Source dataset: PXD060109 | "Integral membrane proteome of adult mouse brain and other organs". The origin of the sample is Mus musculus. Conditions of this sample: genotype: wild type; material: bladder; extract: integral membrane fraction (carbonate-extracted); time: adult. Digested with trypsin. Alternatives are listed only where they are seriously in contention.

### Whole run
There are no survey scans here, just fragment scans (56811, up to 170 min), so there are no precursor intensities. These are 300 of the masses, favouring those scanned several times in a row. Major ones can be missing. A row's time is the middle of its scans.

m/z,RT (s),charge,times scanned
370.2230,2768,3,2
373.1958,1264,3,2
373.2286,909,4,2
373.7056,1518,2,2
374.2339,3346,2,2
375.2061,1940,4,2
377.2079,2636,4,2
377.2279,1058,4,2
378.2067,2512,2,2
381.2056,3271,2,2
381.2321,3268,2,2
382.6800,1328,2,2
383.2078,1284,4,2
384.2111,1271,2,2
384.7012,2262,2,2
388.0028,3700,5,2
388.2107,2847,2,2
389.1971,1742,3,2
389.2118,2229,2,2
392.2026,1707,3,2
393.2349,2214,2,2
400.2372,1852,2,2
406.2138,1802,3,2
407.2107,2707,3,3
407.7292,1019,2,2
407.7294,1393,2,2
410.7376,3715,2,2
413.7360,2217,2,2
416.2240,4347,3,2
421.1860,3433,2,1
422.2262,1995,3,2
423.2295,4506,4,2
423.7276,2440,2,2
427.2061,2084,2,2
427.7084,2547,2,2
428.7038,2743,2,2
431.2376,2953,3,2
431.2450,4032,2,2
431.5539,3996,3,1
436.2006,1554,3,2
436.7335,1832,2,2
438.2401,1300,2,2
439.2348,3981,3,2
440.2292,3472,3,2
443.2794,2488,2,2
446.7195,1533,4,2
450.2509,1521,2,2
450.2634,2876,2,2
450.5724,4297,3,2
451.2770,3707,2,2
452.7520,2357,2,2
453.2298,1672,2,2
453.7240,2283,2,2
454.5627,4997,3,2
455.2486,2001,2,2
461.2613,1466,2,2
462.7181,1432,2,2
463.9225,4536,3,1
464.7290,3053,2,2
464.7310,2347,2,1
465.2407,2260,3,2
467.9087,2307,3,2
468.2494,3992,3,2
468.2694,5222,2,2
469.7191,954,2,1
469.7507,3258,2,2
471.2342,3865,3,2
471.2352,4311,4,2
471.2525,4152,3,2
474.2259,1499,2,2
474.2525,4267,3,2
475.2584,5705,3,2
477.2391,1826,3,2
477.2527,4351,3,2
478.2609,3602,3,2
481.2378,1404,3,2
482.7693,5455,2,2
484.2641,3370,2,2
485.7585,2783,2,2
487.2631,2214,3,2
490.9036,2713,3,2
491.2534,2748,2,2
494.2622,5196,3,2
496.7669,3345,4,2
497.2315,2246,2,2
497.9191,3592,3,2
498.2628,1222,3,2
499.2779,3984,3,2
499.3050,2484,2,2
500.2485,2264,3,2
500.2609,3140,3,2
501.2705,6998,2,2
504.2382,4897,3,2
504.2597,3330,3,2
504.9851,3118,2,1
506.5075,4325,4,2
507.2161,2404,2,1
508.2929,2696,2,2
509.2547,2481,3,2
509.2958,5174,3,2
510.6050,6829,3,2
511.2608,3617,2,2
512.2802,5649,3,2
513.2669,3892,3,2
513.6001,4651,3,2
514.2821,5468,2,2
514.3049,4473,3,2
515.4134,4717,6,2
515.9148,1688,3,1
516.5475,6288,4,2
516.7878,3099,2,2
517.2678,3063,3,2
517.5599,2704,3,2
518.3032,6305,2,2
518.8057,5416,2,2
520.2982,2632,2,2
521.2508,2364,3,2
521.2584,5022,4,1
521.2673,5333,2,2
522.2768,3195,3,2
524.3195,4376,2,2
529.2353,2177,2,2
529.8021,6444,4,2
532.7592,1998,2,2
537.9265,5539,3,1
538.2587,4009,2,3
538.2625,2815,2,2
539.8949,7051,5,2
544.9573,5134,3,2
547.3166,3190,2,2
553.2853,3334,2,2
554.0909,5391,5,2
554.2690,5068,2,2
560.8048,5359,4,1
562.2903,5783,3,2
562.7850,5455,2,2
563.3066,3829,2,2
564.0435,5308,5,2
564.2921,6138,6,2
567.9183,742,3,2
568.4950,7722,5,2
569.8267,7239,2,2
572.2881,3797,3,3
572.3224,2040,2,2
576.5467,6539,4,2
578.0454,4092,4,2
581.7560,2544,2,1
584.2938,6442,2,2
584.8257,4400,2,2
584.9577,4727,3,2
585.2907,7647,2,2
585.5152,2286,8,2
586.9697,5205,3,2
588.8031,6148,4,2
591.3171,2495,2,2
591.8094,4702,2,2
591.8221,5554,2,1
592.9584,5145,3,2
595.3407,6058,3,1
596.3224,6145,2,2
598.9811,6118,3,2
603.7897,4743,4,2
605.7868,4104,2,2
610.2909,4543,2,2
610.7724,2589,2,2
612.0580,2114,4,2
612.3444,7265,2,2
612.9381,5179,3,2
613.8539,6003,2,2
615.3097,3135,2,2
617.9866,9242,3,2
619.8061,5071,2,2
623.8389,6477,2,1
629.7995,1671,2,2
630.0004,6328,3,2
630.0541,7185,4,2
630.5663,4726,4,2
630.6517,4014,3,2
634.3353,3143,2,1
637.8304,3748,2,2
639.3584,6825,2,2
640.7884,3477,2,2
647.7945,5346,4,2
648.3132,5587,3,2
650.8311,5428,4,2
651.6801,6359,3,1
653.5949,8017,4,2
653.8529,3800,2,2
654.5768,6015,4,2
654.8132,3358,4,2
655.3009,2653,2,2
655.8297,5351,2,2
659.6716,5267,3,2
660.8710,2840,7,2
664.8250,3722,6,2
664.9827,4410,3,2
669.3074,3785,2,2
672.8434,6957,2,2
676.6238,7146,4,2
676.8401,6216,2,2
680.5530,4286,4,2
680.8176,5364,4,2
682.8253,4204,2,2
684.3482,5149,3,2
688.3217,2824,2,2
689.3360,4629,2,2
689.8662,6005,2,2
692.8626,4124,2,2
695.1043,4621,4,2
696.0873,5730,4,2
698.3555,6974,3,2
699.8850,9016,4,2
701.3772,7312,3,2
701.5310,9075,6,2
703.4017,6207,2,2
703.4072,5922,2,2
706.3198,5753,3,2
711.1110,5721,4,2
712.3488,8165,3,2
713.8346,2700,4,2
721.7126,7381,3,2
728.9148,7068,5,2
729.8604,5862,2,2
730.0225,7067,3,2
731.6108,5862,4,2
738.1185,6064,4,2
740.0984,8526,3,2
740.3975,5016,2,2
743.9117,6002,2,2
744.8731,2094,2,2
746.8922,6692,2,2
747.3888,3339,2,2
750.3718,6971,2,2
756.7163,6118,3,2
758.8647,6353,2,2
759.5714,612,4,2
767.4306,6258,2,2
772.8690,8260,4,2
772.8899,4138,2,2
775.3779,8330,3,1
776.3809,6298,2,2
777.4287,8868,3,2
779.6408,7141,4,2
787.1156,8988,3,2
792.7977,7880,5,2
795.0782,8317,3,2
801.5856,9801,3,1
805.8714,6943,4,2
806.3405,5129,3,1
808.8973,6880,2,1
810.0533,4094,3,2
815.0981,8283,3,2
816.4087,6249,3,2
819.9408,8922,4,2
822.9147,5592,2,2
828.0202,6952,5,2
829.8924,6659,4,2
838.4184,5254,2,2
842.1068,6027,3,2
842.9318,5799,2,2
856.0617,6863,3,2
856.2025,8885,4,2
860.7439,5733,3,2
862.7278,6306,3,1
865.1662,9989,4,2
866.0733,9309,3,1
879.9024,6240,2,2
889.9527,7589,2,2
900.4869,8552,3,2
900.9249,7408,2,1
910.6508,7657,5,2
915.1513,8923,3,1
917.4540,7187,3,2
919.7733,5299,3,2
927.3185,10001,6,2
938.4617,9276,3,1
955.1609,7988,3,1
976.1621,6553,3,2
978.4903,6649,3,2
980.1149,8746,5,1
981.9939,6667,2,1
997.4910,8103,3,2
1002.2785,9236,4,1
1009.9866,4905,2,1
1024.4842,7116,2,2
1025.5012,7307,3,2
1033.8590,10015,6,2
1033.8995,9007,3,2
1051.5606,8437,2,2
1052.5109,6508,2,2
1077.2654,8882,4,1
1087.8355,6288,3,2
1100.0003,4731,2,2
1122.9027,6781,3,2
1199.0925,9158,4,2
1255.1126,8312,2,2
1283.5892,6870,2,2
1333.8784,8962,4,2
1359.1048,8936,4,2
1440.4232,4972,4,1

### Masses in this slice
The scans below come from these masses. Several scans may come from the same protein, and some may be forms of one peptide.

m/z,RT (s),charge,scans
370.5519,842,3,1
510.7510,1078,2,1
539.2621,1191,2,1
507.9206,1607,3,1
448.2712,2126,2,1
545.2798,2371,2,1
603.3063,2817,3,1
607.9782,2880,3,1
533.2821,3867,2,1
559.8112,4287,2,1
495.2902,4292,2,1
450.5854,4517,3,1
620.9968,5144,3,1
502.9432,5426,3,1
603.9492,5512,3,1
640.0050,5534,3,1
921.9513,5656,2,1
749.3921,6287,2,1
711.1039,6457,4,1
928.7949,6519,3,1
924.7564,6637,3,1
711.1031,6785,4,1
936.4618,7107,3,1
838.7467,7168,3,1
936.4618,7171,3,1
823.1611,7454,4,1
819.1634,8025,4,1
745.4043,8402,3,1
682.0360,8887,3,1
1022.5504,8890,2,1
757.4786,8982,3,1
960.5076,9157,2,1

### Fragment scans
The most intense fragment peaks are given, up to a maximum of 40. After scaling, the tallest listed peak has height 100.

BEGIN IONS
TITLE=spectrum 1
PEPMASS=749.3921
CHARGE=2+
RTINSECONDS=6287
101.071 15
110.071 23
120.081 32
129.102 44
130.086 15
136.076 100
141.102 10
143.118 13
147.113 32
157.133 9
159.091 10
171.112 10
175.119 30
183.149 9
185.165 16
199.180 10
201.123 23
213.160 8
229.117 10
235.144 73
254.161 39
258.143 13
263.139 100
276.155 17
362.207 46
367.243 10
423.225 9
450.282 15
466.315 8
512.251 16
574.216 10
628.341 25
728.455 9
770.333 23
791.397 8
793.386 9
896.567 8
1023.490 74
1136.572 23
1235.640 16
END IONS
Likeliest peptide: YVVLPRPVC(triox)FEK
Est. probability: 90%
Not ruled out: none
Protein: Laminin subunit beta-1 (Lamb1, P02469)
Peaks accounted for:
- Y immonium, 136.076
- b2, 263.139
- y8, 1023.490
- a2, 235.144
- b3, 362.207
- y1-H2O, 129.102
- int PR, 254.161
- F immonium, 120.081
- y1, 147.113
- y9, 1136.572
- y6, 770.333
- y2, 276.155
- y8++, 512.251
- y10, 1235.640
- int VL-CO, 185.165
- y1-NH3, 130.086
- int PRPV, 450.282
- y2-H2O, 258.143
- int LPR, 367.243
- y4, 574.216
- y3, 423.225
- b6, 728.455
- int VL, 213.160
- int VLPR, 466.315

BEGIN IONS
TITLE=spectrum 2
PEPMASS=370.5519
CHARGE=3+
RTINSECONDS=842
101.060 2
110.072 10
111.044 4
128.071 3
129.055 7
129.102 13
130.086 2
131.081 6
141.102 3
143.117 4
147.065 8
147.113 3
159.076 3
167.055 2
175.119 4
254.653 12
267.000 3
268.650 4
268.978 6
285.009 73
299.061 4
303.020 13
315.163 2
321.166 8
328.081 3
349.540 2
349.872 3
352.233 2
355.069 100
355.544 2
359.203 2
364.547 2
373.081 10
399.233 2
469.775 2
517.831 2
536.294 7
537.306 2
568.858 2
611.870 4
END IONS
Likeliest peptide: IREHLE(cam)KK
Est. probability: 20%
Not ruled out: IREHLEK(cam)K, probability 20%; another sequence or form, probability 60%
Positional isomers that this scan does not fully resolve.
Protein: Keratin, type I cytoskeletal 18 (Krt18, P05784) (or a close relative), if the peptide is right
Fragments explained for the first candidate:
- y1-H2O, 129.102
- H immonium, 110.072
- b4, 536.294
- b4++, 268.650
- y1, 147.113
- y1-NH3, 130.086
- p-H2O+++, 364.547
- b3, 399.233

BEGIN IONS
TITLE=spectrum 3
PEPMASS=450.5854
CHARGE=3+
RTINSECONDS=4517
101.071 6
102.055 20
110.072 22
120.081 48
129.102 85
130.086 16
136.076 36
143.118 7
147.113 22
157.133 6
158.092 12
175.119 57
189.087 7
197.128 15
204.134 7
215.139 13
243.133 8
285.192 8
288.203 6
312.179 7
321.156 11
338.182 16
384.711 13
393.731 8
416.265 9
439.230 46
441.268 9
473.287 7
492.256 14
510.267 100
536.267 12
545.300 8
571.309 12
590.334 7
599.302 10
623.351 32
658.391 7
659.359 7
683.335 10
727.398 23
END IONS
Likeliest peptide: (cam)-VKLEAEIATYR
Est. probability: 50%
Not ruled out: VK(cam)LEAEIATYR, probability 25%; another sequence or form, probability 25%
Positional isomers that this scan does not fully resolve.
Protein: Keratin, type I cytoskeletal 18 (Krt18, P05784) (or a close relative), if the peptide is right
Fragments explained for the first candidate:
- y4, 510.267
- a1, 129.102
- y1, 175.119
- y3, 439.230
- Y immonium, 136.076
- y5, 623.351
- b6, 727.398
- E immonium, 102.055
- y2, 338.182
- y4-H2O, 492.256
- int LE-CO, 215.139
- y1-NH3, 158.092
- y2-NH3, 321.156
- int LE, 243.133
- b2, 285.192
- y5++, 312.179

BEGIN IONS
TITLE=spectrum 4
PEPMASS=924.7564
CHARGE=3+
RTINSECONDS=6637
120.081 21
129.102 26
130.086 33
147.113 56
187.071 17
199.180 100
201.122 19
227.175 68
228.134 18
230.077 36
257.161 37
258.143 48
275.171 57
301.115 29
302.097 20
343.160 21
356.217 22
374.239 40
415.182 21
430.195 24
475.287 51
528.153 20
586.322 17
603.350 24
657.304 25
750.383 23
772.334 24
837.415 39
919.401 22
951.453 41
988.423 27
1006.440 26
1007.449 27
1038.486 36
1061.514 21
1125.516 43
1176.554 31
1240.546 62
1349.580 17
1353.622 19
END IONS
Likeliest peptide: LLEDGEDFSLNDALDSSNSM(ox)QTVQK
Est. probability: 99%
Not ruled out: none
Protein: Keratin, type I cytoskeletal 18 (Krt18, P05784) (or a close relative)
Peaks accounted for:
- a2, 199.180
- b2, 227.175
- y11, 1240.546
- y2, 275.171
- y1, 147.113
- y4, 475.287
- y2-NH3, 258.143
- y10, 1125.516
- y8, 951.453
- y3, 374.239
- y7, 837.415
- y2-H2O, 257.161
- int ND, 230.077
- y9, 1038.486
- y1-NH3, 130.086
- y11-CH4SO, 1176.554
- int NDA, 301.115
- b9 13C, 1007.449
- b9-H2O, 988.423
- y1-H2O, 129.102
- b9, 1006.440
- b6, 657.304
- b7, 772.334
- int SLND, 430.195
- y5, 603.350
- y6, 750.383
- b8, 919.401
- b3, 356.217
- y10-CH4SO, 1061.514
- F immonium, 120.081
- int LEDG, 415.182
- int LND, 343.160
- int EDG, 302.097
- y12, 1353.622
- int SL, 201.122
- int LN, 228.134
- y5-NH3, 586.322
- int GE, 187.071

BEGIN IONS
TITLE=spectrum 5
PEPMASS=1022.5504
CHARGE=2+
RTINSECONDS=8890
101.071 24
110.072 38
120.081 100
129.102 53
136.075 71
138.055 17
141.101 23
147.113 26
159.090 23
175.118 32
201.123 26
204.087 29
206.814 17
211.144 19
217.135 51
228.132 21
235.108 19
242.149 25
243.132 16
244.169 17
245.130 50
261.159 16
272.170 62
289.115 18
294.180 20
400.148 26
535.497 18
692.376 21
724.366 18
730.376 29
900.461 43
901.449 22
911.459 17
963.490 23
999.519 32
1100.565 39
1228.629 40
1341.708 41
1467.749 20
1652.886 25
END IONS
Likeliest peptide: MLFPTLLQTVFASYLGSR
Est. probability: 90%
Not ruled out: none
Protein: Transmembrane protein 126A (Tmem126a, Q9D8Y1)
Peaks accounted for:
- F immonium, 120.081
- Y immonium, 136.075
- a2, 217.135
- b2, 245.130
- y8, 900.461
- y12, 1341.708
- y11, 1228.629
- y10, 1100.565
- y9, 999.519
- y1, 175.118
- int TV, 201.123
- int LQ, 242.149
- y15, 1652.886
- Q immonium, 101.071
- int LF, 261.159

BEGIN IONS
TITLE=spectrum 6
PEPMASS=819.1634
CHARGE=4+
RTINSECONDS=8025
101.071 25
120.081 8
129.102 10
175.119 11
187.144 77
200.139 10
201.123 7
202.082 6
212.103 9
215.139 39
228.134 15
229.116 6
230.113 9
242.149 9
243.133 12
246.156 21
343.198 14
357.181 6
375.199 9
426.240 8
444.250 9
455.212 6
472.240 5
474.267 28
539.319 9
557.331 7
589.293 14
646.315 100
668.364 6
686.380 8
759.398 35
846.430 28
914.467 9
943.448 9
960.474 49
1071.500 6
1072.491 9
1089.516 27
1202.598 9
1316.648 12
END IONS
Likeliest peptide: TLQTLEIDLDSMKNQNINLENSLGDVEAR
Est. probability: 99%
Not ruled out: none
Protein: Keratin, type I cytoskeletal 18 (Krt18, P05784) (or a close relative)
Peaks accounted for:
- y6, 646.315
- a2, 187.144
- y9, 960.474
- b2, 215.139
- y7, 759.398
- y8, 846.430
- y4, 474.267
- y10, 1089.516
- Q immonium, 101.071
- y2, 246.156
- int NI, 228.134
- y5, 589.293
- b3, 343.198
- y12, 1316.648
- int LE, 243.133
- y1, 175.119
- int NI-CO, 200.139
- int LQ, 242.149
- y10-NH3, 1072.491
- b5-H2O, 539.319
- y11, 1202.598
- y9-NH3, 943.448
- int QT-H2O, 212.103
- int QT, 230.113
- y3, 375.199
- b5, 557.331
- int SL, 201.123
- int NS, 202.082
- b6-H2O, 668.364
- int ID, 229.116
- y10-H2O, 1071.500
- int QTLE, 472.240

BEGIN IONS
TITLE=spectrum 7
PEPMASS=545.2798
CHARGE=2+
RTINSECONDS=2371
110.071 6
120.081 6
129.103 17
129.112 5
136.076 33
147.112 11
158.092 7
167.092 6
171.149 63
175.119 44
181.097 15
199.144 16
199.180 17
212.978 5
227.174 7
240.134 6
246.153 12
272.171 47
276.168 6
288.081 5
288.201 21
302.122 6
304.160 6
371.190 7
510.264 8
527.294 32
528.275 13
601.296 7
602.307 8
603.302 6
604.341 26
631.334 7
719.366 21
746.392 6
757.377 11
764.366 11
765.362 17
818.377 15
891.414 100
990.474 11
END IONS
Likeliest peptide: VVD(cam)DTNITR
Est. probability: 90%
Not ruled out: none
Protein: Keratin, type I cytoskeletal 18 (Krt18, P05784) (or a close relative)
Peaks accounted for:
- y7, 891.414
- a2, 171.149
- y1, 175.119
- y5, 604.341
- y6, 719.366
- b2, 199.144
- y8, 990.474
- y1-NH3, 158.092
- b3, 371.190
- y2, 276.168
- R immonium, 129.112
- int D(cam)D, 288.081

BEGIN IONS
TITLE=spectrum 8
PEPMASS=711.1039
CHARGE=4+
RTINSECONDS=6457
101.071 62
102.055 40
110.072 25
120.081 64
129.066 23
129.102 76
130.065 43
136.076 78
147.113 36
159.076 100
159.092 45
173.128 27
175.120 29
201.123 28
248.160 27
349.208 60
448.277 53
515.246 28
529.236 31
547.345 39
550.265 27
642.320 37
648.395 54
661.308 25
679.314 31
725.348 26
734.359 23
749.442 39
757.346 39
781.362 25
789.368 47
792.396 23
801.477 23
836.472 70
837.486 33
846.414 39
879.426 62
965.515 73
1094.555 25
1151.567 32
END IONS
Likeliest peptide: none found

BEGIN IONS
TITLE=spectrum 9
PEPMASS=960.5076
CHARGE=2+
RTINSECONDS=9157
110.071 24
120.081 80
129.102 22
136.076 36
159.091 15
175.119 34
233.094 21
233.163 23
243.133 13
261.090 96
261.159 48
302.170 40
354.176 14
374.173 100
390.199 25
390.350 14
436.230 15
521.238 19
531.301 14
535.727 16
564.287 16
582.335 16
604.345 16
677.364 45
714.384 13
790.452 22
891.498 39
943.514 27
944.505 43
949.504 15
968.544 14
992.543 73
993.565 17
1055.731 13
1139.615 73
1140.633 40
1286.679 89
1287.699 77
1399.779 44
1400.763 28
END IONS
Likeliest peptide: MELFLFFTTILQNFR
Est. probability: 99%
Not ruled out: none
Protein: Cytochrome P450 2A12 (Cyp2a12, P56593)
Peaks accounted for:
- b3, 374.173
- b2, 261.090
- y10, 1286.679
- F immonium, 120.081
- y8, 992.543
- y9, 1139.615
- int LF, 261.159
- y5, 677.364
- y11, 1399.779
- y7, 891.498
- y1, 175.119
- int ELF, 390.199
- int LF-CO, 233.163
- y6, 790.452
- a2, 233.094
- b4, 521.238
- y4, 564.287
- y3, 436.230
- int EL, 243.133

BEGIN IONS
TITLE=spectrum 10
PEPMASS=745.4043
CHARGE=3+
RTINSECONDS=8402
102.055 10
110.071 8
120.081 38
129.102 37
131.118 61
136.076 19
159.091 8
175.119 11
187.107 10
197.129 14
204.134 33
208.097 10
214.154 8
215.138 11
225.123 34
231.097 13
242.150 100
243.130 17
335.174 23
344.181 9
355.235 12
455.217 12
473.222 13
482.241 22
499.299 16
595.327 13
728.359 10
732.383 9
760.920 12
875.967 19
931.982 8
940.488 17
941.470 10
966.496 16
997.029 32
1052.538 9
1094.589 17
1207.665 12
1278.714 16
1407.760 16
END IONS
Likeliest peptide: LQLETEIEALKEELLFMK(cam)
Est. probability: 65%
Not ruled out: LQLETEIEALKEELLFM(cam)K, probability 10%; another sequence or form, probability 25%
Positional isomers that this scan does not fully resolve.
Protein: Keratin, type I cytoskeletal 18 (Krt18, P05784) (or a close relative), if the peptide is right
Fragments explained for the first candidate:
- b2, 242.150
- F immonium, 120.081
- b2-NH3, 225.123
- y1, 204.134
- y16++, 997.029
- y2, 335.174
- y3, 482.241
- y14++, 875.967
- y8, 1094.589
- y15++, 940.488
- y11, 1407.760
- y7, 966.496
- y10, 1278.714
- int ET, 231.097
- int LETE, 473.222
- y4, 595.327
- b3, 355.235
- y12++, 760.920
- y9, 1207.665
- y1-NH3, 187.107
- E immonium, 102.055
- int LET, 344.181
- y17-NH3++, 1052.538
- a2, 214.154
- y15-NH3++, 931.982

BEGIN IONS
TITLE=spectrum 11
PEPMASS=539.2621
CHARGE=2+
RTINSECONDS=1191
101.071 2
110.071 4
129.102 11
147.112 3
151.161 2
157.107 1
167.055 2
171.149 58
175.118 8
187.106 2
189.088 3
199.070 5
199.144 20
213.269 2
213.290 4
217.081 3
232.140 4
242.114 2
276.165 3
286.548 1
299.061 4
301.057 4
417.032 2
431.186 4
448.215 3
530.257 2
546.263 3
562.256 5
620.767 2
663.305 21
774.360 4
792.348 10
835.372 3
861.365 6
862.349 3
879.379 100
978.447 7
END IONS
Likeliest peptide: VVSETND(cam)TR
Est. probability: 90%
Not ruled out: none
Protein: Keratin, type I cytoskeletal 18 (Krt18, P05784) (or a close relative)
Peaks accounted for:
- y7, 879.379
- a2, 171.149
- y5, 663.305
- b2, 199.144
- y6, 792.348
- y1, 175.118
- y8, 978.447
- y7-H2O, 861.365
- int SE-H2O, 199.070
- y4, 562.256
- y3-NH3, 431.186
- int SE, 217.081
- int SE-CO, 189.088
- y3, 448.215
- y2, 276.165
- y7-NH3, 862.349
- int VS, 187.106
- p-H2O++, 530.257
- y1-H2O, 157.107

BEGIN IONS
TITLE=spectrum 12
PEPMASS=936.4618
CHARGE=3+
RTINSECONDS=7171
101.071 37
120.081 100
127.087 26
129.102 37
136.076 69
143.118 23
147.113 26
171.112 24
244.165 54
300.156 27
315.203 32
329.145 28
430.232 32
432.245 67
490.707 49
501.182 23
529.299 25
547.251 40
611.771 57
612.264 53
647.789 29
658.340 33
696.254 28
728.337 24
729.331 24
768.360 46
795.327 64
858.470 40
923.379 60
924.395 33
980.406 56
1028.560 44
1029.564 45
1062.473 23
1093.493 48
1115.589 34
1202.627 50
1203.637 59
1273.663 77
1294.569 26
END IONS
Likeliest peptide: (cam)-NHEEEVQGLEAQIASSGLTVEVDAPK
Est. probability: 45%
Not ruled out: NH(cam)EEEVQGLEAQIASSGLTVEVDAPK, probability 15%; another sequence or form, probability 40%
Positional isomers that this scan does not fully resolve.
Protein: Keratin, type I cytoskeletal 18 (Krt18, P05784) (or a close relative), if the peptide is right
Fragments explained for the first candidate:
- y13, 1273.663
- b6, 795.327
- b7, 923.379
- y12 13C, 1203.637
- b10++, 611.771
- b8, 980.406
- y2, 244.165
- y12, 1202.627
- b8++, 490.707
- b9, 1093.493
- y10 13C, 1029.564
- y10, 1028.560
- b9++, 547.251
- Q immonium, 101.071
- y1-H2O, 129.102
- y11, 1115.589
- y6, 658.340
- y4, 430.232
- y3, 315.203
- b5, 696.254
- int EAQ, 329.145
- int GLE, 300.156
- y1, 147.113
- y5, 529.299
- int GL, 171.112
- int GL-CO, 143.118

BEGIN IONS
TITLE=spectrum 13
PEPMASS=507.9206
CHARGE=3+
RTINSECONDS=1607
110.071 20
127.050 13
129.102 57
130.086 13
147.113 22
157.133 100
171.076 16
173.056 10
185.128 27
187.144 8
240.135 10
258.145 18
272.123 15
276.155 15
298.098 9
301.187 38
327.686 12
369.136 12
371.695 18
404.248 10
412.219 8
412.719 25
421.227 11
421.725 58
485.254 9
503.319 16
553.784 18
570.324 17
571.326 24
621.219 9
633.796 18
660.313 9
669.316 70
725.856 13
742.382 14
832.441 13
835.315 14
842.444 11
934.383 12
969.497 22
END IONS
Likeliest peptide: ALAC(cam)HHDVDVKEK
Est. probability: 99%
Not ruled out: none
Protein: Armadillo repeat-containing protein 10 (Armc10, Q9D0L7)
Peaks accounted for:
- a2, 157.133
- y11++, 669.316
- y1-H2O, 129.102
- b2, 185.128
- y1, 147.113
- y8, 969.497
- H immonium, 110.071
- y9++, 553.784
- y2-H2O, 258.145
- y10++, 633.796
- y4, 503.319
- y2, 276.155
- y1-NH3, 130.086
- y7, 832.441
- y12++, 725.856
- int AC(cam)H, 369.136
- y3, 404.248
- int C(cam)H, 298.098
- y8++, 485.254
- y11-H2O++, 660.313

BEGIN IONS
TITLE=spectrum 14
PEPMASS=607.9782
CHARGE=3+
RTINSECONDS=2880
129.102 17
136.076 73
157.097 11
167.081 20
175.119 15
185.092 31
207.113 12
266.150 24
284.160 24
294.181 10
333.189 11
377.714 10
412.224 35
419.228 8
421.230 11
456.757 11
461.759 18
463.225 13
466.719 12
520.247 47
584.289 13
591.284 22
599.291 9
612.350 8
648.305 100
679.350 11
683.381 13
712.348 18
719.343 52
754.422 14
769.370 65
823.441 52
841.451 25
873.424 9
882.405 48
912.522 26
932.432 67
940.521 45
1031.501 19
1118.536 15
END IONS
Likeliest peptide: VR(me)PASSAASVYAGAGGSGSR
Est. probability: 80%
Not ruled out: another sequence or form, probability 20%
Protein: Keratin, type I cytoskeletal 18 (Krt18, P05784) (or a close relative), if the peptide is right
Peaks accounted for:
- y8, 648.305
- Y immonium, 136.076
- y9, 719.343
- b9-H2O, 823.441
- y10, 882.405
- y6, 520.247
- b10, 940.521
- b9-H2O++, 412.224
- a10, 912.522
- b9, 841.451
- y7, 591.284
- b10-H2O++, 461.759
- y1, 175.119
- b8, 754.422
- y5, 463.225
- b7, 683.381
- b9++, 421.230
- b7-H2O++, 333.189
- b8++, 377.714
- b6, 612.350

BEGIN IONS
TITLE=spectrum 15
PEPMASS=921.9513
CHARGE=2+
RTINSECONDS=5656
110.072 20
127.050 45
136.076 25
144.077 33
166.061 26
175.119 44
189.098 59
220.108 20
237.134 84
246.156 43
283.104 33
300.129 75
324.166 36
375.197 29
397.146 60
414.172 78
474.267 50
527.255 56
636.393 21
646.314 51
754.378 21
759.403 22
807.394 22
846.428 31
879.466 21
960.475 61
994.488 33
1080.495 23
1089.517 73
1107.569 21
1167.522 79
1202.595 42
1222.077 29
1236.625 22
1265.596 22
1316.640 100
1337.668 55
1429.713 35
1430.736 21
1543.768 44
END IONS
Against scan 6, the neutral mass is about 1430.74 Da lighter. Recurring here: scan 6's y4, y6, y7, y8, y9, y10, y11 and y12.
Likeliest peptide: (cam)-NQNINLENSLGDVEAR
Est. probability: 65%
Not ruled out: another sequence or form, probability 35%
Protein: Keratin, type I cytoskeletal 18 (Krt18, P05784) (or a close relative), if the peptide is right
Peaks accounted for:
- y12, 1316.640
- b3, 414.172
- b2, 300.129
- y10, 1089.517
- y9, 960.475
- b3-NH3, 397.146
- b4, 527.255
- y6, 646.314
- y4, 474.267
- y14, 1543.768
- y1, 175.119
- y2, 246.156
- y11, 1202.595
- y13, 1429.713
- a1, 144.077
- b2-NH3, 283.104
- y8, 846.428
- y3, 375.197
- y7, 759.403
- b6, 754.378

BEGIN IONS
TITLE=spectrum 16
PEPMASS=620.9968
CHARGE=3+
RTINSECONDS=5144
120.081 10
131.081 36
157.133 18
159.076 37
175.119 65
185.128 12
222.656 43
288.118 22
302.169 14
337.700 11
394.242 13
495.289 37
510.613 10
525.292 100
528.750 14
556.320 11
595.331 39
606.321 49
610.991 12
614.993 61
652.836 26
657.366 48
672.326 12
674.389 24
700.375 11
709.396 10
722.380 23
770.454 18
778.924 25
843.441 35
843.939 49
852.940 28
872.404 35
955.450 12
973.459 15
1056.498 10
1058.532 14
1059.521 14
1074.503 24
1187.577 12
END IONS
Likeliest peptide: SAEIRDAETTLTELRR
Est. probability: 99%
Not ruled out: none
Protein: Keratin, type I cytoskeletal 18 (Krt18, P05784) (or a close relative)
Peaks accounted for:
- y13+++, 525.292
- y1, 175.119
- p-H2O+++, 614.993
- b15++, 843.939
- y5-NH3, 657.366
- y3++, 222.656
- y10++, 595.331
- b2, 159.076
- y8++, 495.289
- a2, 131.081
- y14-NH3++, 843.441
- b8, 872.404
- y11++, 652.836
- y13-NH3++, 778.924
- y5, 674.389
- b10, 1074.503
- y12-NH3++, 722.380
- b3, 288.118
- y6-NH3, 770.454
- b9, 973.459
- b10-H2O++, 528.750
- y6++, 394.242
- b9-H2O, 955.450
- b11, 1187.577
- b6, 672.326
- y4-NH3, 556.320
- y5++, 337.700
- b10-H2O, 1056.498

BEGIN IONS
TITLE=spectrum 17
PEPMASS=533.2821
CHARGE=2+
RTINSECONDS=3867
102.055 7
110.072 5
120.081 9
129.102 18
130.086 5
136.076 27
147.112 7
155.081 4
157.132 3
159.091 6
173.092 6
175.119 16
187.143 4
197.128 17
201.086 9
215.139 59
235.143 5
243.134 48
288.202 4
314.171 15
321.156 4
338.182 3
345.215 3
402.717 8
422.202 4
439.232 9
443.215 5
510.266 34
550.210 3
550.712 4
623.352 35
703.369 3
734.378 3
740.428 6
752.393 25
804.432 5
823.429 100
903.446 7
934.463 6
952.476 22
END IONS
Likeliest peptide: LEAEIATYR
Est. probability: 99%
Not ruled out: none
Protein: Keratin, type I cytoskeletal 18 (Krt18, P05784) (or a close relative)
Peaks accounted for:
- y7, 823.429
- a2, 215.139
- b2, 243.134
- y5, 623.352
- y4, 510.266
- Y immonium, 136.076
- y6, 752.393
- y8, 952.476
- y1, 175.119
- b3, 314.171
- y3, 439.232
- int EA, 201.086
- E immonium, 102.055
- int AT, 173.092
- y8-H2O, 934.463
- b4, 443.215
- int AT-H2O, 155.081
- y3-NH3, 422.202
- y2-NH3, 321.156
- y2, 338.182
- y6-H2O, 734.378

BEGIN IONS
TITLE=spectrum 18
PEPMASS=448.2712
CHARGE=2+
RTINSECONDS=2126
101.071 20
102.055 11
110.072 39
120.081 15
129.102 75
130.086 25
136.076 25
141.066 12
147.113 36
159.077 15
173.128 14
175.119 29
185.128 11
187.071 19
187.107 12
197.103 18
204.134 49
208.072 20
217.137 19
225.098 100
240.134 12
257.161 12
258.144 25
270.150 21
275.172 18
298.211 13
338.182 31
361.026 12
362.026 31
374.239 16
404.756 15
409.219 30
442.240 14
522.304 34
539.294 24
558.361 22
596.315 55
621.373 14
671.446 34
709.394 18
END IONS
Likeliest peptide: SHLAIVQK
Est. probability: 99%
Not ruled out: none
Protein: Metal transporter CNNM3 (Cnnm3, Q32NY4) (or a close relative)
Peaks accounted for:
- b2, 225.098
- y1-H2O, 129.102
- H immonium, 110.072
- y1, 147.113
- y6, 671.446
- b5, 522.304
- b3, 338.182
- b4, 409.219
- y1-NH3, 130.086
- y2-NH3, 258.144
- y5, 558.361
- Q immonium, 101.071
- y2, 275.172
- a2, 197.103
- y3, 374.239
- y7++, 404.756
- b6, 621.373
- int LAI, 298.211
- y2-H2O, 257.161
- int LA, 185.128

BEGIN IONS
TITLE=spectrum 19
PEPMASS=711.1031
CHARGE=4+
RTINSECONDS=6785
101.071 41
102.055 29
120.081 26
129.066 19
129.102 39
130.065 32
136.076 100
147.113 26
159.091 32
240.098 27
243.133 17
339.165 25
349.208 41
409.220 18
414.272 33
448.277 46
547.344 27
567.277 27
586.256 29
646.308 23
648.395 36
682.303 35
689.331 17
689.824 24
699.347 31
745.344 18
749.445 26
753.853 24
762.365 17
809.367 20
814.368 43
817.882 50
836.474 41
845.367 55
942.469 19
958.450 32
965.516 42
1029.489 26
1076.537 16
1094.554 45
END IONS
Likeliest peptide: (cam)-NREELDKYWSQQIEESTTVVTTK
Est. probability: 30%
Not ruled out: NREE(cam)LDKYWSQQIEESTTVVTTK, probability 20%; NRE(cam)ELDKYWSQQIEESTTVVTTK, probability 20%; another sequence or form, probability 30%
Positional isomers that this scan does not fully resolve.
Protein: Keratin, type I cytoskeletal 18 (Krt18, P05784) (or a close relative), if the peptide is right
Fragments explained for the first candidate:
- Y immonium, 136.076
- b12++, 817.882
- y4, 448.277
- y10, 1094.554
- b6, 814.368
- y9, 965.516
- Q immonium, 101.071
- y3, 349.208
- y8, 836.474
- y1-H2O, 129.102
- y6, 648.395
- W immonium, 159.091
- b5, 699.347
- b4, 586.256
- E immonium, 102.055
- y5, 547.344
- y1, 147.113
- y7, 749.445
- b10++, 689.824
- b11++, 753.853
- b9++, 646.308
- b12-NH3++, 809.367
- b7, 942.469
- b11-NH3++, 745.344
- int EL, 243.133
- y10-H2O, 1076.537

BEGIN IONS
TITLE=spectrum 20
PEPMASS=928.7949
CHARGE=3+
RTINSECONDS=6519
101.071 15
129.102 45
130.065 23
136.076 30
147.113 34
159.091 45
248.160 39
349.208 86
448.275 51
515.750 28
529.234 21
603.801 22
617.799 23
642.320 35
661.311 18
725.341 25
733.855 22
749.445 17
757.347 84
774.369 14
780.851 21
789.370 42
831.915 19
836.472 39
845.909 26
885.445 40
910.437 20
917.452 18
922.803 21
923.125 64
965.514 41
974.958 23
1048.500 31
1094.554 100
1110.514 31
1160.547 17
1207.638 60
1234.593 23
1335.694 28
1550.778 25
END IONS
Likeliest peptide: NREELDKYWSQQIEESTTVVTTK
Est. probability: 99%
Not ruled out: none
Protein: Keratin, type I cytoskeletal 18 (Krt18, P05784) (or a close relative)
Peaks accounted for:
- y10, 1094.554
- y3, 349.208
- b6, 757.347
- p-NH3+++, 923.125
- y11, 1207.638
- y4, 448.275
- y1-H2O, 129.102
- W immonium, 159.091
- b12++, 789.370
- y9, 965.514
- b7, 885.445
- y8, 836.472
- y2, 248.160
- b5, 642.320
- y1, 147.113
- b18-H2O++, 1110.514
- b8, 1048.500
- Y immonium, 136.076
- y12, 1335.694
- b8-H2O++, 515.750
- b13++, 845.909
- b11++, 725.341
- y14, 1550.778
- b9++, 617.799
- b15++, 974.958
- b9, 1234.593
- p-H2O+++, 922.803
- b12-NH3++, 780.851
- b4, 529.234
- b14++, 910.437
- b10++, 661.311
- b19-NH3++, 1160.547
- y7, 749.445
- Q immonium, 101.071

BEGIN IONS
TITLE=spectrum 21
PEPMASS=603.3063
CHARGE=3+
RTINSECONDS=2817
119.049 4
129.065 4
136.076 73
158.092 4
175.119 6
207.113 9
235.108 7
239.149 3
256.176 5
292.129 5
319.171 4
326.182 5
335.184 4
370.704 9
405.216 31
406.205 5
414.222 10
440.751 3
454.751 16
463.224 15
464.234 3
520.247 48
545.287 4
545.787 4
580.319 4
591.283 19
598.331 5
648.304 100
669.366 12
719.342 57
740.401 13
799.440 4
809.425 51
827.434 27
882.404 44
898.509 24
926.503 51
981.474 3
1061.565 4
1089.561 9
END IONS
Likeliest peptide: VRPASSAASVYAGAGGSGSR
Est. probability: 99%
Not ruled out: none
Protein: Keratin, type I cytoskeletal 18 (Krt18, P05784) (or a close relative)
Peaks accounted for:
- y8, 648.304
- Y immonium, 136.076
- y9, 719.342
- b10, 926.503
- b9-H2O, 809.425
- y6, 520.247
- y10, 882.404
- b9-H2O++, 405.216
- b9, 827.434
- a10, 898.509
- y7, 591.283
- b10-H2O++, 454.751
- y5, 463.224
- b8, 740.401
- b7, 669.366
- b9++, 414.222
- b8++, 370.704
- b11, 1089.561
- int YA-CO, 207.113
- int YA, 235.108
- y1, 175.119
- int YAG, 292.129
- b6, 598.331
- y4, 406.205
- b7-H2O++, 326.182
- b2, 256.176
- y3, 319.171
- b11++ 13C, 545.787
- b6-H2O, 580.319
- b11++, 545.287
- a11, 1061.565
- b7++, 335.184
- a9, 799.440
- y1-NH3, 158.092
- int AG, 129.065
- b2-NH3, 239.149
- y11, 981.474

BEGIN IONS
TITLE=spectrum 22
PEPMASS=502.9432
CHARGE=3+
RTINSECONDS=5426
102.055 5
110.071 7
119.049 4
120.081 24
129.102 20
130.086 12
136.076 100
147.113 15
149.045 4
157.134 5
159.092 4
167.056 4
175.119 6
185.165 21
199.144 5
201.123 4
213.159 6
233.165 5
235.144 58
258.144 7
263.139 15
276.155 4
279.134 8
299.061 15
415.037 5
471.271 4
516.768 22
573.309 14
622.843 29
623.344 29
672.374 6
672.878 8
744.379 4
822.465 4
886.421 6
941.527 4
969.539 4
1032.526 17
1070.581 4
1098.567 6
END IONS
Against scan 1, this peptide measures about 9.04 Da heavier. Shared peaks include that scan's b2, y1 and y2. Shifted by that mass, divided by the ion's charge: scan 1's y8 to 1032.526, y8++ to 516.768.
Likeliest peptide: YVVLPRPVC(cam)FEK
Est. probability: 99%
Not ruled out: none
Protein: Laminin subunit beta-1 (Lamb1, P02469)
Peaks accounted for:
- Y immonium, 136.076
- a2, 235.144
- y10++ 13C, 623.344
- y10++, 622.843
- F immonium, 120.081
- y8++, 516.768
- int VL-CO, 185.165
- y1-H2O, 129.102
- y8, 1032.526
- y1, 147.113
- b2, 263.139
- y9++, 573.309
- y1-NH3, 130.086
- y11++ 13C, 672.878
- y2-H2O, 258.144
- int VL, 213.159
- y11++, 672.374
- int VV, 199.144
- E immonium, 102.055
- y2, 276.155

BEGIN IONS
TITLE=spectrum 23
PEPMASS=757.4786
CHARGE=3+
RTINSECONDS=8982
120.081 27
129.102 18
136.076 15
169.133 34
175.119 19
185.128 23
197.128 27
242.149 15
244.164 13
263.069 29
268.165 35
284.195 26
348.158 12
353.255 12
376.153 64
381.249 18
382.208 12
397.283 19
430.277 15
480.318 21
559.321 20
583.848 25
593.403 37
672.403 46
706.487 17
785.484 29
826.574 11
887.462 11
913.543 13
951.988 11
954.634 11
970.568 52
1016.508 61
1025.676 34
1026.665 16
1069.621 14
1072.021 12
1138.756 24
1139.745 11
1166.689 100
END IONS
Likeliest peptide: LAVLLTLPVALPVGQLLELAAR
Est. probability: 99%
Not ruled out: none
Protein: Metal transporter CNNM3 (Cnnm3, Q32NY4)
Peaks accounted for:
- y11, 1166.689
- y9, 970.568
- y6, 672.403
- b6-H2O, 593.403
- int PVA, 268.165
- int PV-CO, 169.133
- y7, 785.484
- int PV, 197.128
- b3, 284.195
- y11++, 583.848
- b2, 185.128
- y5, 559.321
- y1, 175.119
- b4, 397.283
- int LPVA, 381.249
- b7-H2O, 706.487
- int QL, 242.149
- y4, 430.277
- y10, 1069.621
- y8, 913.543
- int PVGQ, 382.208

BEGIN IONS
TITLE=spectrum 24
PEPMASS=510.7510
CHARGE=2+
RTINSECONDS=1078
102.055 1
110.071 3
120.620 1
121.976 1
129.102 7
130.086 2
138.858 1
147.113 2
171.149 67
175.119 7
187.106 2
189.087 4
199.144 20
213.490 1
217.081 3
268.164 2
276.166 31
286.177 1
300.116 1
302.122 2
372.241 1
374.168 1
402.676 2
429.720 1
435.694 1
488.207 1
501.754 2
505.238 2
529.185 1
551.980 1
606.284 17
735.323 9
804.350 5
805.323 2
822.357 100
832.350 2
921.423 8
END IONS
Compared with scan 11, the neutral mass is about 57.02 Da lighter. The peaks in common include scan 11's b2, y1 and y2. Shifted by that mass: scan 11's y4 to 505.238, y5 to 606.284, y6 to 735.323, y7 to 822.357, y8 to 921.423.
Likeliest peptide: VVSETNDTR
Est. probability: 99%
Not ruled out: none
Protein: Keratin, type I cytoskeletal 18 (Krt18, P05784) (or a close relative)
Peaks accounted for:
- y7, 822.357
- a2, 171.149
- y2, 276.166
- b2, 199.144
- y5, 606.284
- y6, 735.323
- y8, 921.423
- y1, 175.119
- y7-H2O, 804.350
- int SE-CO, 189.087
- int SE, 217.081
- y4, 505.238
- y7-H2O++, 402.676
- int VS, 187.106
- b3-H2O, 268.164
- y4-NH3, 488.207
- b3, 286.177
- y3-NH3, 374.168
- E immonium, 102.055

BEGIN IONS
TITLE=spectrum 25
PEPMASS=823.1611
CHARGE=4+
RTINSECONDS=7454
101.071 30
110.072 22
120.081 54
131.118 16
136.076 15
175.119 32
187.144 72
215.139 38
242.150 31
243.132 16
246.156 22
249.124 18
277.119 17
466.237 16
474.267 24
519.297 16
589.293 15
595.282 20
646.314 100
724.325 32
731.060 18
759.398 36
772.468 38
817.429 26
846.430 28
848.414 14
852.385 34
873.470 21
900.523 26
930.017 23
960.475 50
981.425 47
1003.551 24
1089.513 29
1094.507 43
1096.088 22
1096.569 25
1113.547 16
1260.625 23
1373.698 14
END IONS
Against scan 6, the neutral mass is about 15.99 Da heavier. Recurring here: scan 6's y2, y4, y5, y6, y7, y8, y9 and y10.
Likeliest peptide: TLQTLEIDLDSM(ox)KNQNINLENSLGDVEAR
Est. probability: 90%
Not ruled out: none
Protein: Keratin, type I cytoskeletal 18 (Krt18, P05784) (or a close relative)
Peaks accounted for:
- y6, 646.314
- a2, 187.144
- y9, 960.475
- b2, 215.139
- y7, 759.398
- y1, 175.119
- Q immonium, 101.071
- y10, 1089.513
- y8, 846.430
- y4, 474.267
- y2, 246.156
- y5, 589.293

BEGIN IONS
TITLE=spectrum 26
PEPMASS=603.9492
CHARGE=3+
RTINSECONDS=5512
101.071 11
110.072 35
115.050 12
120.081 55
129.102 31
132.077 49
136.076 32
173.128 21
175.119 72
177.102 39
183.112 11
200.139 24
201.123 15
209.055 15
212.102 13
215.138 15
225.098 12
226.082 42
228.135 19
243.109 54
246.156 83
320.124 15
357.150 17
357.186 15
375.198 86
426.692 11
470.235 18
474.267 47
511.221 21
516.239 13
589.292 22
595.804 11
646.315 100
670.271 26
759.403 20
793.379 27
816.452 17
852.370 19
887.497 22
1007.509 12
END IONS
Compared with scan 6, this peptide measures about 1463.80 Da lighter. Recurring here: scan 6's y1, y2, y3, y4, y5, y6 and y7.
Likeliest peptide: NQNINLENSLGDVEAR + an aluminium ion in place of three protons (+23.958 Da) (site open)
Est. probability: 90%
Not ruled out: none
Protein: Keratin, type I cytoskeletal 18 (Krt18, P05784) (or a close relative)
Peaks accounted for:
- y6, 646.315
- y3, 375.198
- y2, 246.156
- y1, 175.119
- b2, 243.109
- y4, 474.267
- b2-NH3, 226.082
- int NI-CO, 200.139
- y5, 589.292
- int SL-CO, 173.128
- y7, 759.403
- int NI, 228.135
- b4, 470.235
- b3, 357.150
- int SL, 201.123
- y3-H2O, 357.186
- b2-H2O, 225.098
- Q immonium, 101.071
- int SL-H2O, 183.112

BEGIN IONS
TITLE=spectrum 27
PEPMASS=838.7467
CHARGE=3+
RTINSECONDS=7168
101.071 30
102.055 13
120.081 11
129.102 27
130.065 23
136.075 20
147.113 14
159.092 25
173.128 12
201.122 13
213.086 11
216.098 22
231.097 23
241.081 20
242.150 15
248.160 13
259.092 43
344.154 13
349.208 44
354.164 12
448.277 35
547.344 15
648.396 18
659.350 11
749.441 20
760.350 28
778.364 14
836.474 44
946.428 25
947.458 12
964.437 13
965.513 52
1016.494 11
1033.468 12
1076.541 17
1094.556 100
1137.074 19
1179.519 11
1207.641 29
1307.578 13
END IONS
Relative to scan 20, the neutral mass is about 270.14 Da lighter. Recurring here: scan 20's y2, y3, y4, y7, y8, y9, y10 and y11. Shifted by that mass: that scan's b4 to 259.092 (b2 here), b8 to 778.364 (b6 here), b9 to 964.437 (b7 here).
Likeliest peptide: EELDKYWSQQIEESTTVVTTK
Est. probability: 99%
Not ruled out: none
Protein: Keratin, type I cytoskeletal 18 (Krt18, P05784) (or a close relative)
Peaks accounted for:
- y10, 1094.556
- y9, 965.513
- y3, 349.208
- y8, 836.474
- b2, 259.092
- y4, 448.277
- Q immonium, 101.071
- y11, 1207.641
- b6-H2O, 760.350
- y1-H2O, 129.102
- b7-H2O, 946.428
- W immonium, 159.092
- a2, 231.097
- int SQ, 216.098
- b2-H2O, 241.081
- y7, 749.441
- Y immonium, 136.075
- y6, 648.396
- y10-H2O, 1076.541
- y5, 547.344
- int QI, 242.150
- b6, 778.364
- y1, 147.113
- int TV, 201.122
- int SQQ, 344.154
- y2, 248.160
- b7, 964.437
- b10, 1307.578
- a1, 102.055
- int TV-CO, 173.128
- b3-H2O, 354.164
- b8-H2O, 1033.468
- b9, 1179.519
- y12-H2O++, 659.350

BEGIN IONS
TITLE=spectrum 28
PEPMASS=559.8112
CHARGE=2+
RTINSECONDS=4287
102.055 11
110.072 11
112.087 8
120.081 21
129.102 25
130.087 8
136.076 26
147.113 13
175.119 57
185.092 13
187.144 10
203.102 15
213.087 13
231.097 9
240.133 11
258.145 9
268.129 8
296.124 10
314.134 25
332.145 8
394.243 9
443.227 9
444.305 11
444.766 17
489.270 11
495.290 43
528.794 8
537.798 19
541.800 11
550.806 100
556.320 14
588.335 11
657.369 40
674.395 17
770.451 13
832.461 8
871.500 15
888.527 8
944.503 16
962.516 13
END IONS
Relative to scan 16, this peptide measures about 742.36 Da lighter. Shared peaks include that scan's y1, y5, y6++ and y8++. Moved by the same mass: that scan's b9 to 231.097 (b2 here), b10 to 332.145 (b3 here).
Likeliest peptide: ETTLTELRR
Est. probability: 99%
Not ruled out: none
Protein: Keratin, type I cytoskeletal 18 (Krt18, P05784) (or a close relative)
Peaks accounted for:
- p-H2O++, 550.806
- y1, 175.119
- y8++, 495.290
- y5-NH3, 657.369
- b3-H2O, 314.134
- y7++, 444.766
- y5, 674.395
- b8, 944.503
- y7-NH3, 871.500
- a2, 203.102
- y4-NH3, 556.320
- y6-NH3, 770.451
- b2-H2O, 213.087
- y3, 444.305
- a1, 102.055
- y6++, 394.243
- b2, 231.097
- b3, 332.145
- R-NH3 immonium, 112.087
- y7, 888.527

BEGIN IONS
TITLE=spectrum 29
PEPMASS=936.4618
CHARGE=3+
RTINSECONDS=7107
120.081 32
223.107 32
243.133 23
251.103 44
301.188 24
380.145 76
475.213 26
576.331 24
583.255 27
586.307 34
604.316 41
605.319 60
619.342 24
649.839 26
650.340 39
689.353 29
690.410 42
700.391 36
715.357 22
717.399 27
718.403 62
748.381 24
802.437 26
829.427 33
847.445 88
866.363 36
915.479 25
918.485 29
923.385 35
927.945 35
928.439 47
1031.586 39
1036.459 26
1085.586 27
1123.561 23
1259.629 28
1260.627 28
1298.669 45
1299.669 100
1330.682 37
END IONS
Likeliest peptide: NHEEEVQGLEAQIASSGLTVEVDAPK(cam)
Est. probability: 25%
Not ruled out: NHEEEVQGLEAQIASSGLTVEVD(cam)APK, probability 5%; another sequence or form, probability 70%
Positional isomers that this scan does not fully resolve.
Protein: Keratin, type I cytoskeletal 18 (Krt18, P05784) (or a close relative), if the peptide is right
Fragments explained for the first candidate:
- y13, 1330.682
- b7, 866.363
- b8, 923.385
- y12 13C, 1260.627
- y12, 1259.629
- b10++, 583.255
- y10, 1085.586
- b9, 1036.459
- y8, 915.479
- y2, 301.188
- y6, 715.357

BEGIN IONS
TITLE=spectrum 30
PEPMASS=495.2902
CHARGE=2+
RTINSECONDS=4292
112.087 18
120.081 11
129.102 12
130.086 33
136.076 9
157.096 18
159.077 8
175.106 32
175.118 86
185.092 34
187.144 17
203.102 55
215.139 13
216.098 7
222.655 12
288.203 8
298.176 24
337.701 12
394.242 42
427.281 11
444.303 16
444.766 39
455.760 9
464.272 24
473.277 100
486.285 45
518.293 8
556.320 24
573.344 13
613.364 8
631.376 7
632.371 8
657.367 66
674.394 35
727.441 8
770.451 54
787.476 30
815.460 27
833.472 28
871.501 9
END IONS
Relative to scan 28, this peptide measures about 129.04 Da lighter. Recurring here: that scan's y1, y3, y5, y6++ and y7++. Shifted by that mass: that scan's b3 to 203.102 (b2 here), b8 to 815.460 (b7 here).
Likeliest peptide: TTLTELRR
Est. probability: 99%
Not ruled out: none
Protein: Keratin, type I cytoskeletal 18 (Krt18, P05784) (or a close relative)
Peaks accounted for:
- y1, 175.118
- y5-NH3, 657.367
- b2, 203.102
- y6-NH3, 770.451
- p-H2O++, 486.285
- y6++, 394.242
- y7++, 444.766
- y5, 674.394
- b2-H2O, 185.092
- a2, 175.106
- y6, 787.476
- b7, 815.460
- y4-NH3, 556.320
- b3-H2O, 298.176
- R-NH3 immonium, 112.087
- int TL-CO, 187.144
- y3, 444.303
- int TL, 215.139
- y4, 573.344
- y5++, 337.701
- y3-NH3, 427.281
- y7-NH3, 871.501

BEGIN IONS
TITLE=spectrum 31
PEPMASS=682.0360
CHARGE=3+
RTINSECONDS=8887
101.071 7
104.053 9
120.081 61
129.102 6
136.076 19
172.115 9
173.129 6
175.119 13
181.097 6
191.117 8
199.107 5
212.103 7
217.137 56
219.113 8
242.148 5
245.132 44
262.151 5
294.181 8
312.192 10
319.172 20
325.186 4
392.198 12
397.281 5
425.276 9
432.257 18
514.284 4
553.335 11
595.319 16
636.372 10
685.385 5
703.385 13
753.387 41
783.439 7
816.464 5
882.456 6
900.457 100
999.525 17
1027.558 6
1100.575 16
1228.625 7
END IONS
Same neutral mass as scan 5, at another charge and at about the same time. Recurring here: scan 5's b2, y1, y8, y9, y10 and y11.
Likeliest peptide: MLFPTLLQTVFASYLGSR
Est. probability: 99%
Not ruled out: none
Protein: Transmembrane protein 126A (Tmem126a, Q9D8Y1)
Peaks accounted for:
- y8, 900.457
- F immonium, 120.081
- a2, 217.137
- b2, 245.132
- y7, 753.387
- y3, 319.172
- Y immonium, 136.076
- y4, 432.257
- y9, 999.525
- y10, 1100.575
- y5, 595.319
- b6, 703.385
- y1, 175.119
- b3, 392.198
- int PTLLQ, 553.335
- int PTL, 312.192
- int PTLL, 425.276
- M immonium, 104.053
- int PTL-H2O, 294.181
- int FA-CO, 191.117
- int FA, 219.113
- y11, 1228.625
- Q immonium, 101.071
- b9-H2O, 1027.558
- int PT-H2O, 181.097
- y8-H2O, 882.456
- b7, 816.464
- y2, 262.151
- int PT, 199.107
- int LQ, 242.148

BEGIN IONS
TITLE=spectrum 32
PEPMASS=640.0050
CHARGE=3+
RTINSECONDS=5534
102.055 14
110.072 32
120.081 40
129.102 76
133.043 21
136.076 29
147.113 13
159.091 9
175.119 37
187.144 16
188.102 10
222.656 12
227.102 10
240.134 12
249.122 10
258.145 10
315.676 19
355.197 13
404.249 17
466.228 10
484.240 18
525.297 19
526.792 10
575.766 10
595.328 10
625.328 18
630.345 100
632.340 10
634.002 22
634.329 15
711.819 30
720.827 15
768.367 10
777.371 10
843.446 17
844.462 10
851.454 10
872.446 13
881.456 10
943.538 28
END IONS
Likeliest peptide: (cam)-SAEIRDAETTLTELRR
Est. probability: 15%
Not ruled out: SAE(cam)IRDAETTLTELRR, probability 10%; SAEIRD(cam)AETTLTELRR, probability 10%; another sequence or form, probability 65%
Positional isomers that this scan does not fully resolve.
Protein: Keratin, type I cytoskeletal 18 (Krt18, P05784) (or a close relative), if the peptide is right
Fragments explained for the first candidate:
- y1, 175.119
- p-H2O+++, 634.002
- y13+++, 525.297
- y14-NH3++, 843.446
- p-NH3+++, 634.329
- E immonium, 102.055
- b15++, 872.446
- y3++, 222.656
- a2, 188.102
- y10++, 595.328

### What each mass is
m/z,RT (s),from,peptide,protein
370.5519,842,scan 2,IREHLE(cam)KK (only a guess),"Krt18 (or a close relative), if the peptide is right"
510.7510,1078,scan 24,VVSETNDTR,Krt18 (or a close relative)
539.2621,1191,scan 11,VVSETND(cam)TR,Krt18 (or a close relative)
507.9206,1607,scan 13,ALAC(cam)HHDVDVKEK,Armc10
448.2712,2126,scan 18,SHLAIVQK,Cnnm3 (or a close relative)
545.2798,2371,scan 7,VVD(cam)DTNITR,Krt18 (or a close relative)
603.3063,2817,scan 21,VRPASSAASVYAGAGGSGSR,Krt18 (or a close relative)
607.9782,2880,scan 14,VR(me)PASSAASVYAGAGGSGSR (uncertain),"Krt18 (or a close relative), if the peptide is right"
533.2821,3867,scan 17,LEAEIATYR,Krt18 (or a close relative)
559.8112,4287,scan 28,ETTLTELRR,Krt18 (or a close relative)
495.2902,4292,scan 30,TTLTELRR,Krt18 (or a close relative)
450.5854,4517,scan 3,(cam)-VKLEAEIATYR (only a guess),"Krt18 (or a close relative), if the peptide is right"
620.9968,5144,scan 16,SAEIRDAETTLTELRR,Krt18 (or a close relative)
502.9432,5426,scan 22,YVVLPRPVC(cam)FEK,Lamb1
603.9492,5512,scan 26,"NQNINLENSLGDVEAR, carrying an aluminium ion in place of three protons (+23.958 Da) at an undetermined site",Krt18 (or a close relative)
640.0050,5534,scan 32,(cam)-SAEIRDAETTLTELRR (only a guess),"Krt18 (or a close relative), if the peptide is right"
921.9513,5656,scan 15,(cam)-NQNINLENSLGDVEAR (uncertain),"Krt18 (or a close relative), if the peptide is right"
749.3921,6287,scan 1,YVVLPRPVC(triox)FEK,Lamb1
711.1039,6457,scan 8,unassigned,-
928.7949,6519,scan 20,NREELDKYWSQQIEESTTVVTTK,Krt18 (or a close relative)
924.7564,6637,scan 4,LLEDGEDFSLNDALDSSNSM(ox)QTVQK,Krt18 (or a close relative)
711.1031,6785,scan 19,(cam)-NREELDKYWSQQIEESTTVVTTK (only a guess),"Krt18 (or a close relative), if the peptide is right"
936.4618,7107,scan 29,NHEEEVQGLEAQIASSGLTVEVDAPK(cam) (only a guess),"Krt18 (or a close relative), if the peptide is right"
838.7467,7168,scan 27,EELDKYWSQQIEESTTVVTTK,Krt18 (or a close relative)
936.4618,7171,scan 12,(cam)-NHEEEVQGLEAQIASSGLTVEVDAPK (only a guess),"Krt18 (or a close relative), if the peptide is right"
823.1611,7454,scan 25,TLQTLEIDLDSM(ox)KNQNINLENSLGDVEAR,Krt18 (or a close relative)
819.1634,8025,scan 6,TLQTLEIDLDSMKNQNINLENSLGDVEAR,Krt18 (or a close relative)
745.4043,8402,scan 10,LQLETEIEALKEELLFMK(cam) (uncertain),"Krt18 (or a close relative), if the peptide is right"
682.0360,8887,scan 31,MLFPTLLQTVFASYLGSR,Tmem126a
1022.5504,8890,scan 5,MLFPTLLQTVFASYLGSR,Tmem126a
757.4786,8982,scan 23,LAVLLTLPVALPVGQLLELAAR,Cnnm3
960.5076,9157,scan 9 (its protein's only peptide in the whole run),MELFLFFTTILQNFR,Cyp2a12 (rests on one peptide)

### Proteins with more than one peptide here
- Scans 4, 6, 7, 11, 16, 17, 20, 21, 24, 25, 26, 27, 28 and 30: 12 peptides of Keratin, type I cytoskeletal 18 (Krt18, P05784). These scans cover residues 27-46, 181-189, 256-323, 366-374, 376-400 and 411-419 of its 423 residues. Scans 2, 3, 10, 12, 14, 15, 19, 29 and 32 may belong here too.
- Scans 18 and 23: 2 peptides of Metal transporter CNNM3 (Cnnm3, Q32NY4). These scans cover residues 267-288 and 417-424 of its 713 residues. 1 of the peptides could also come from a close relative.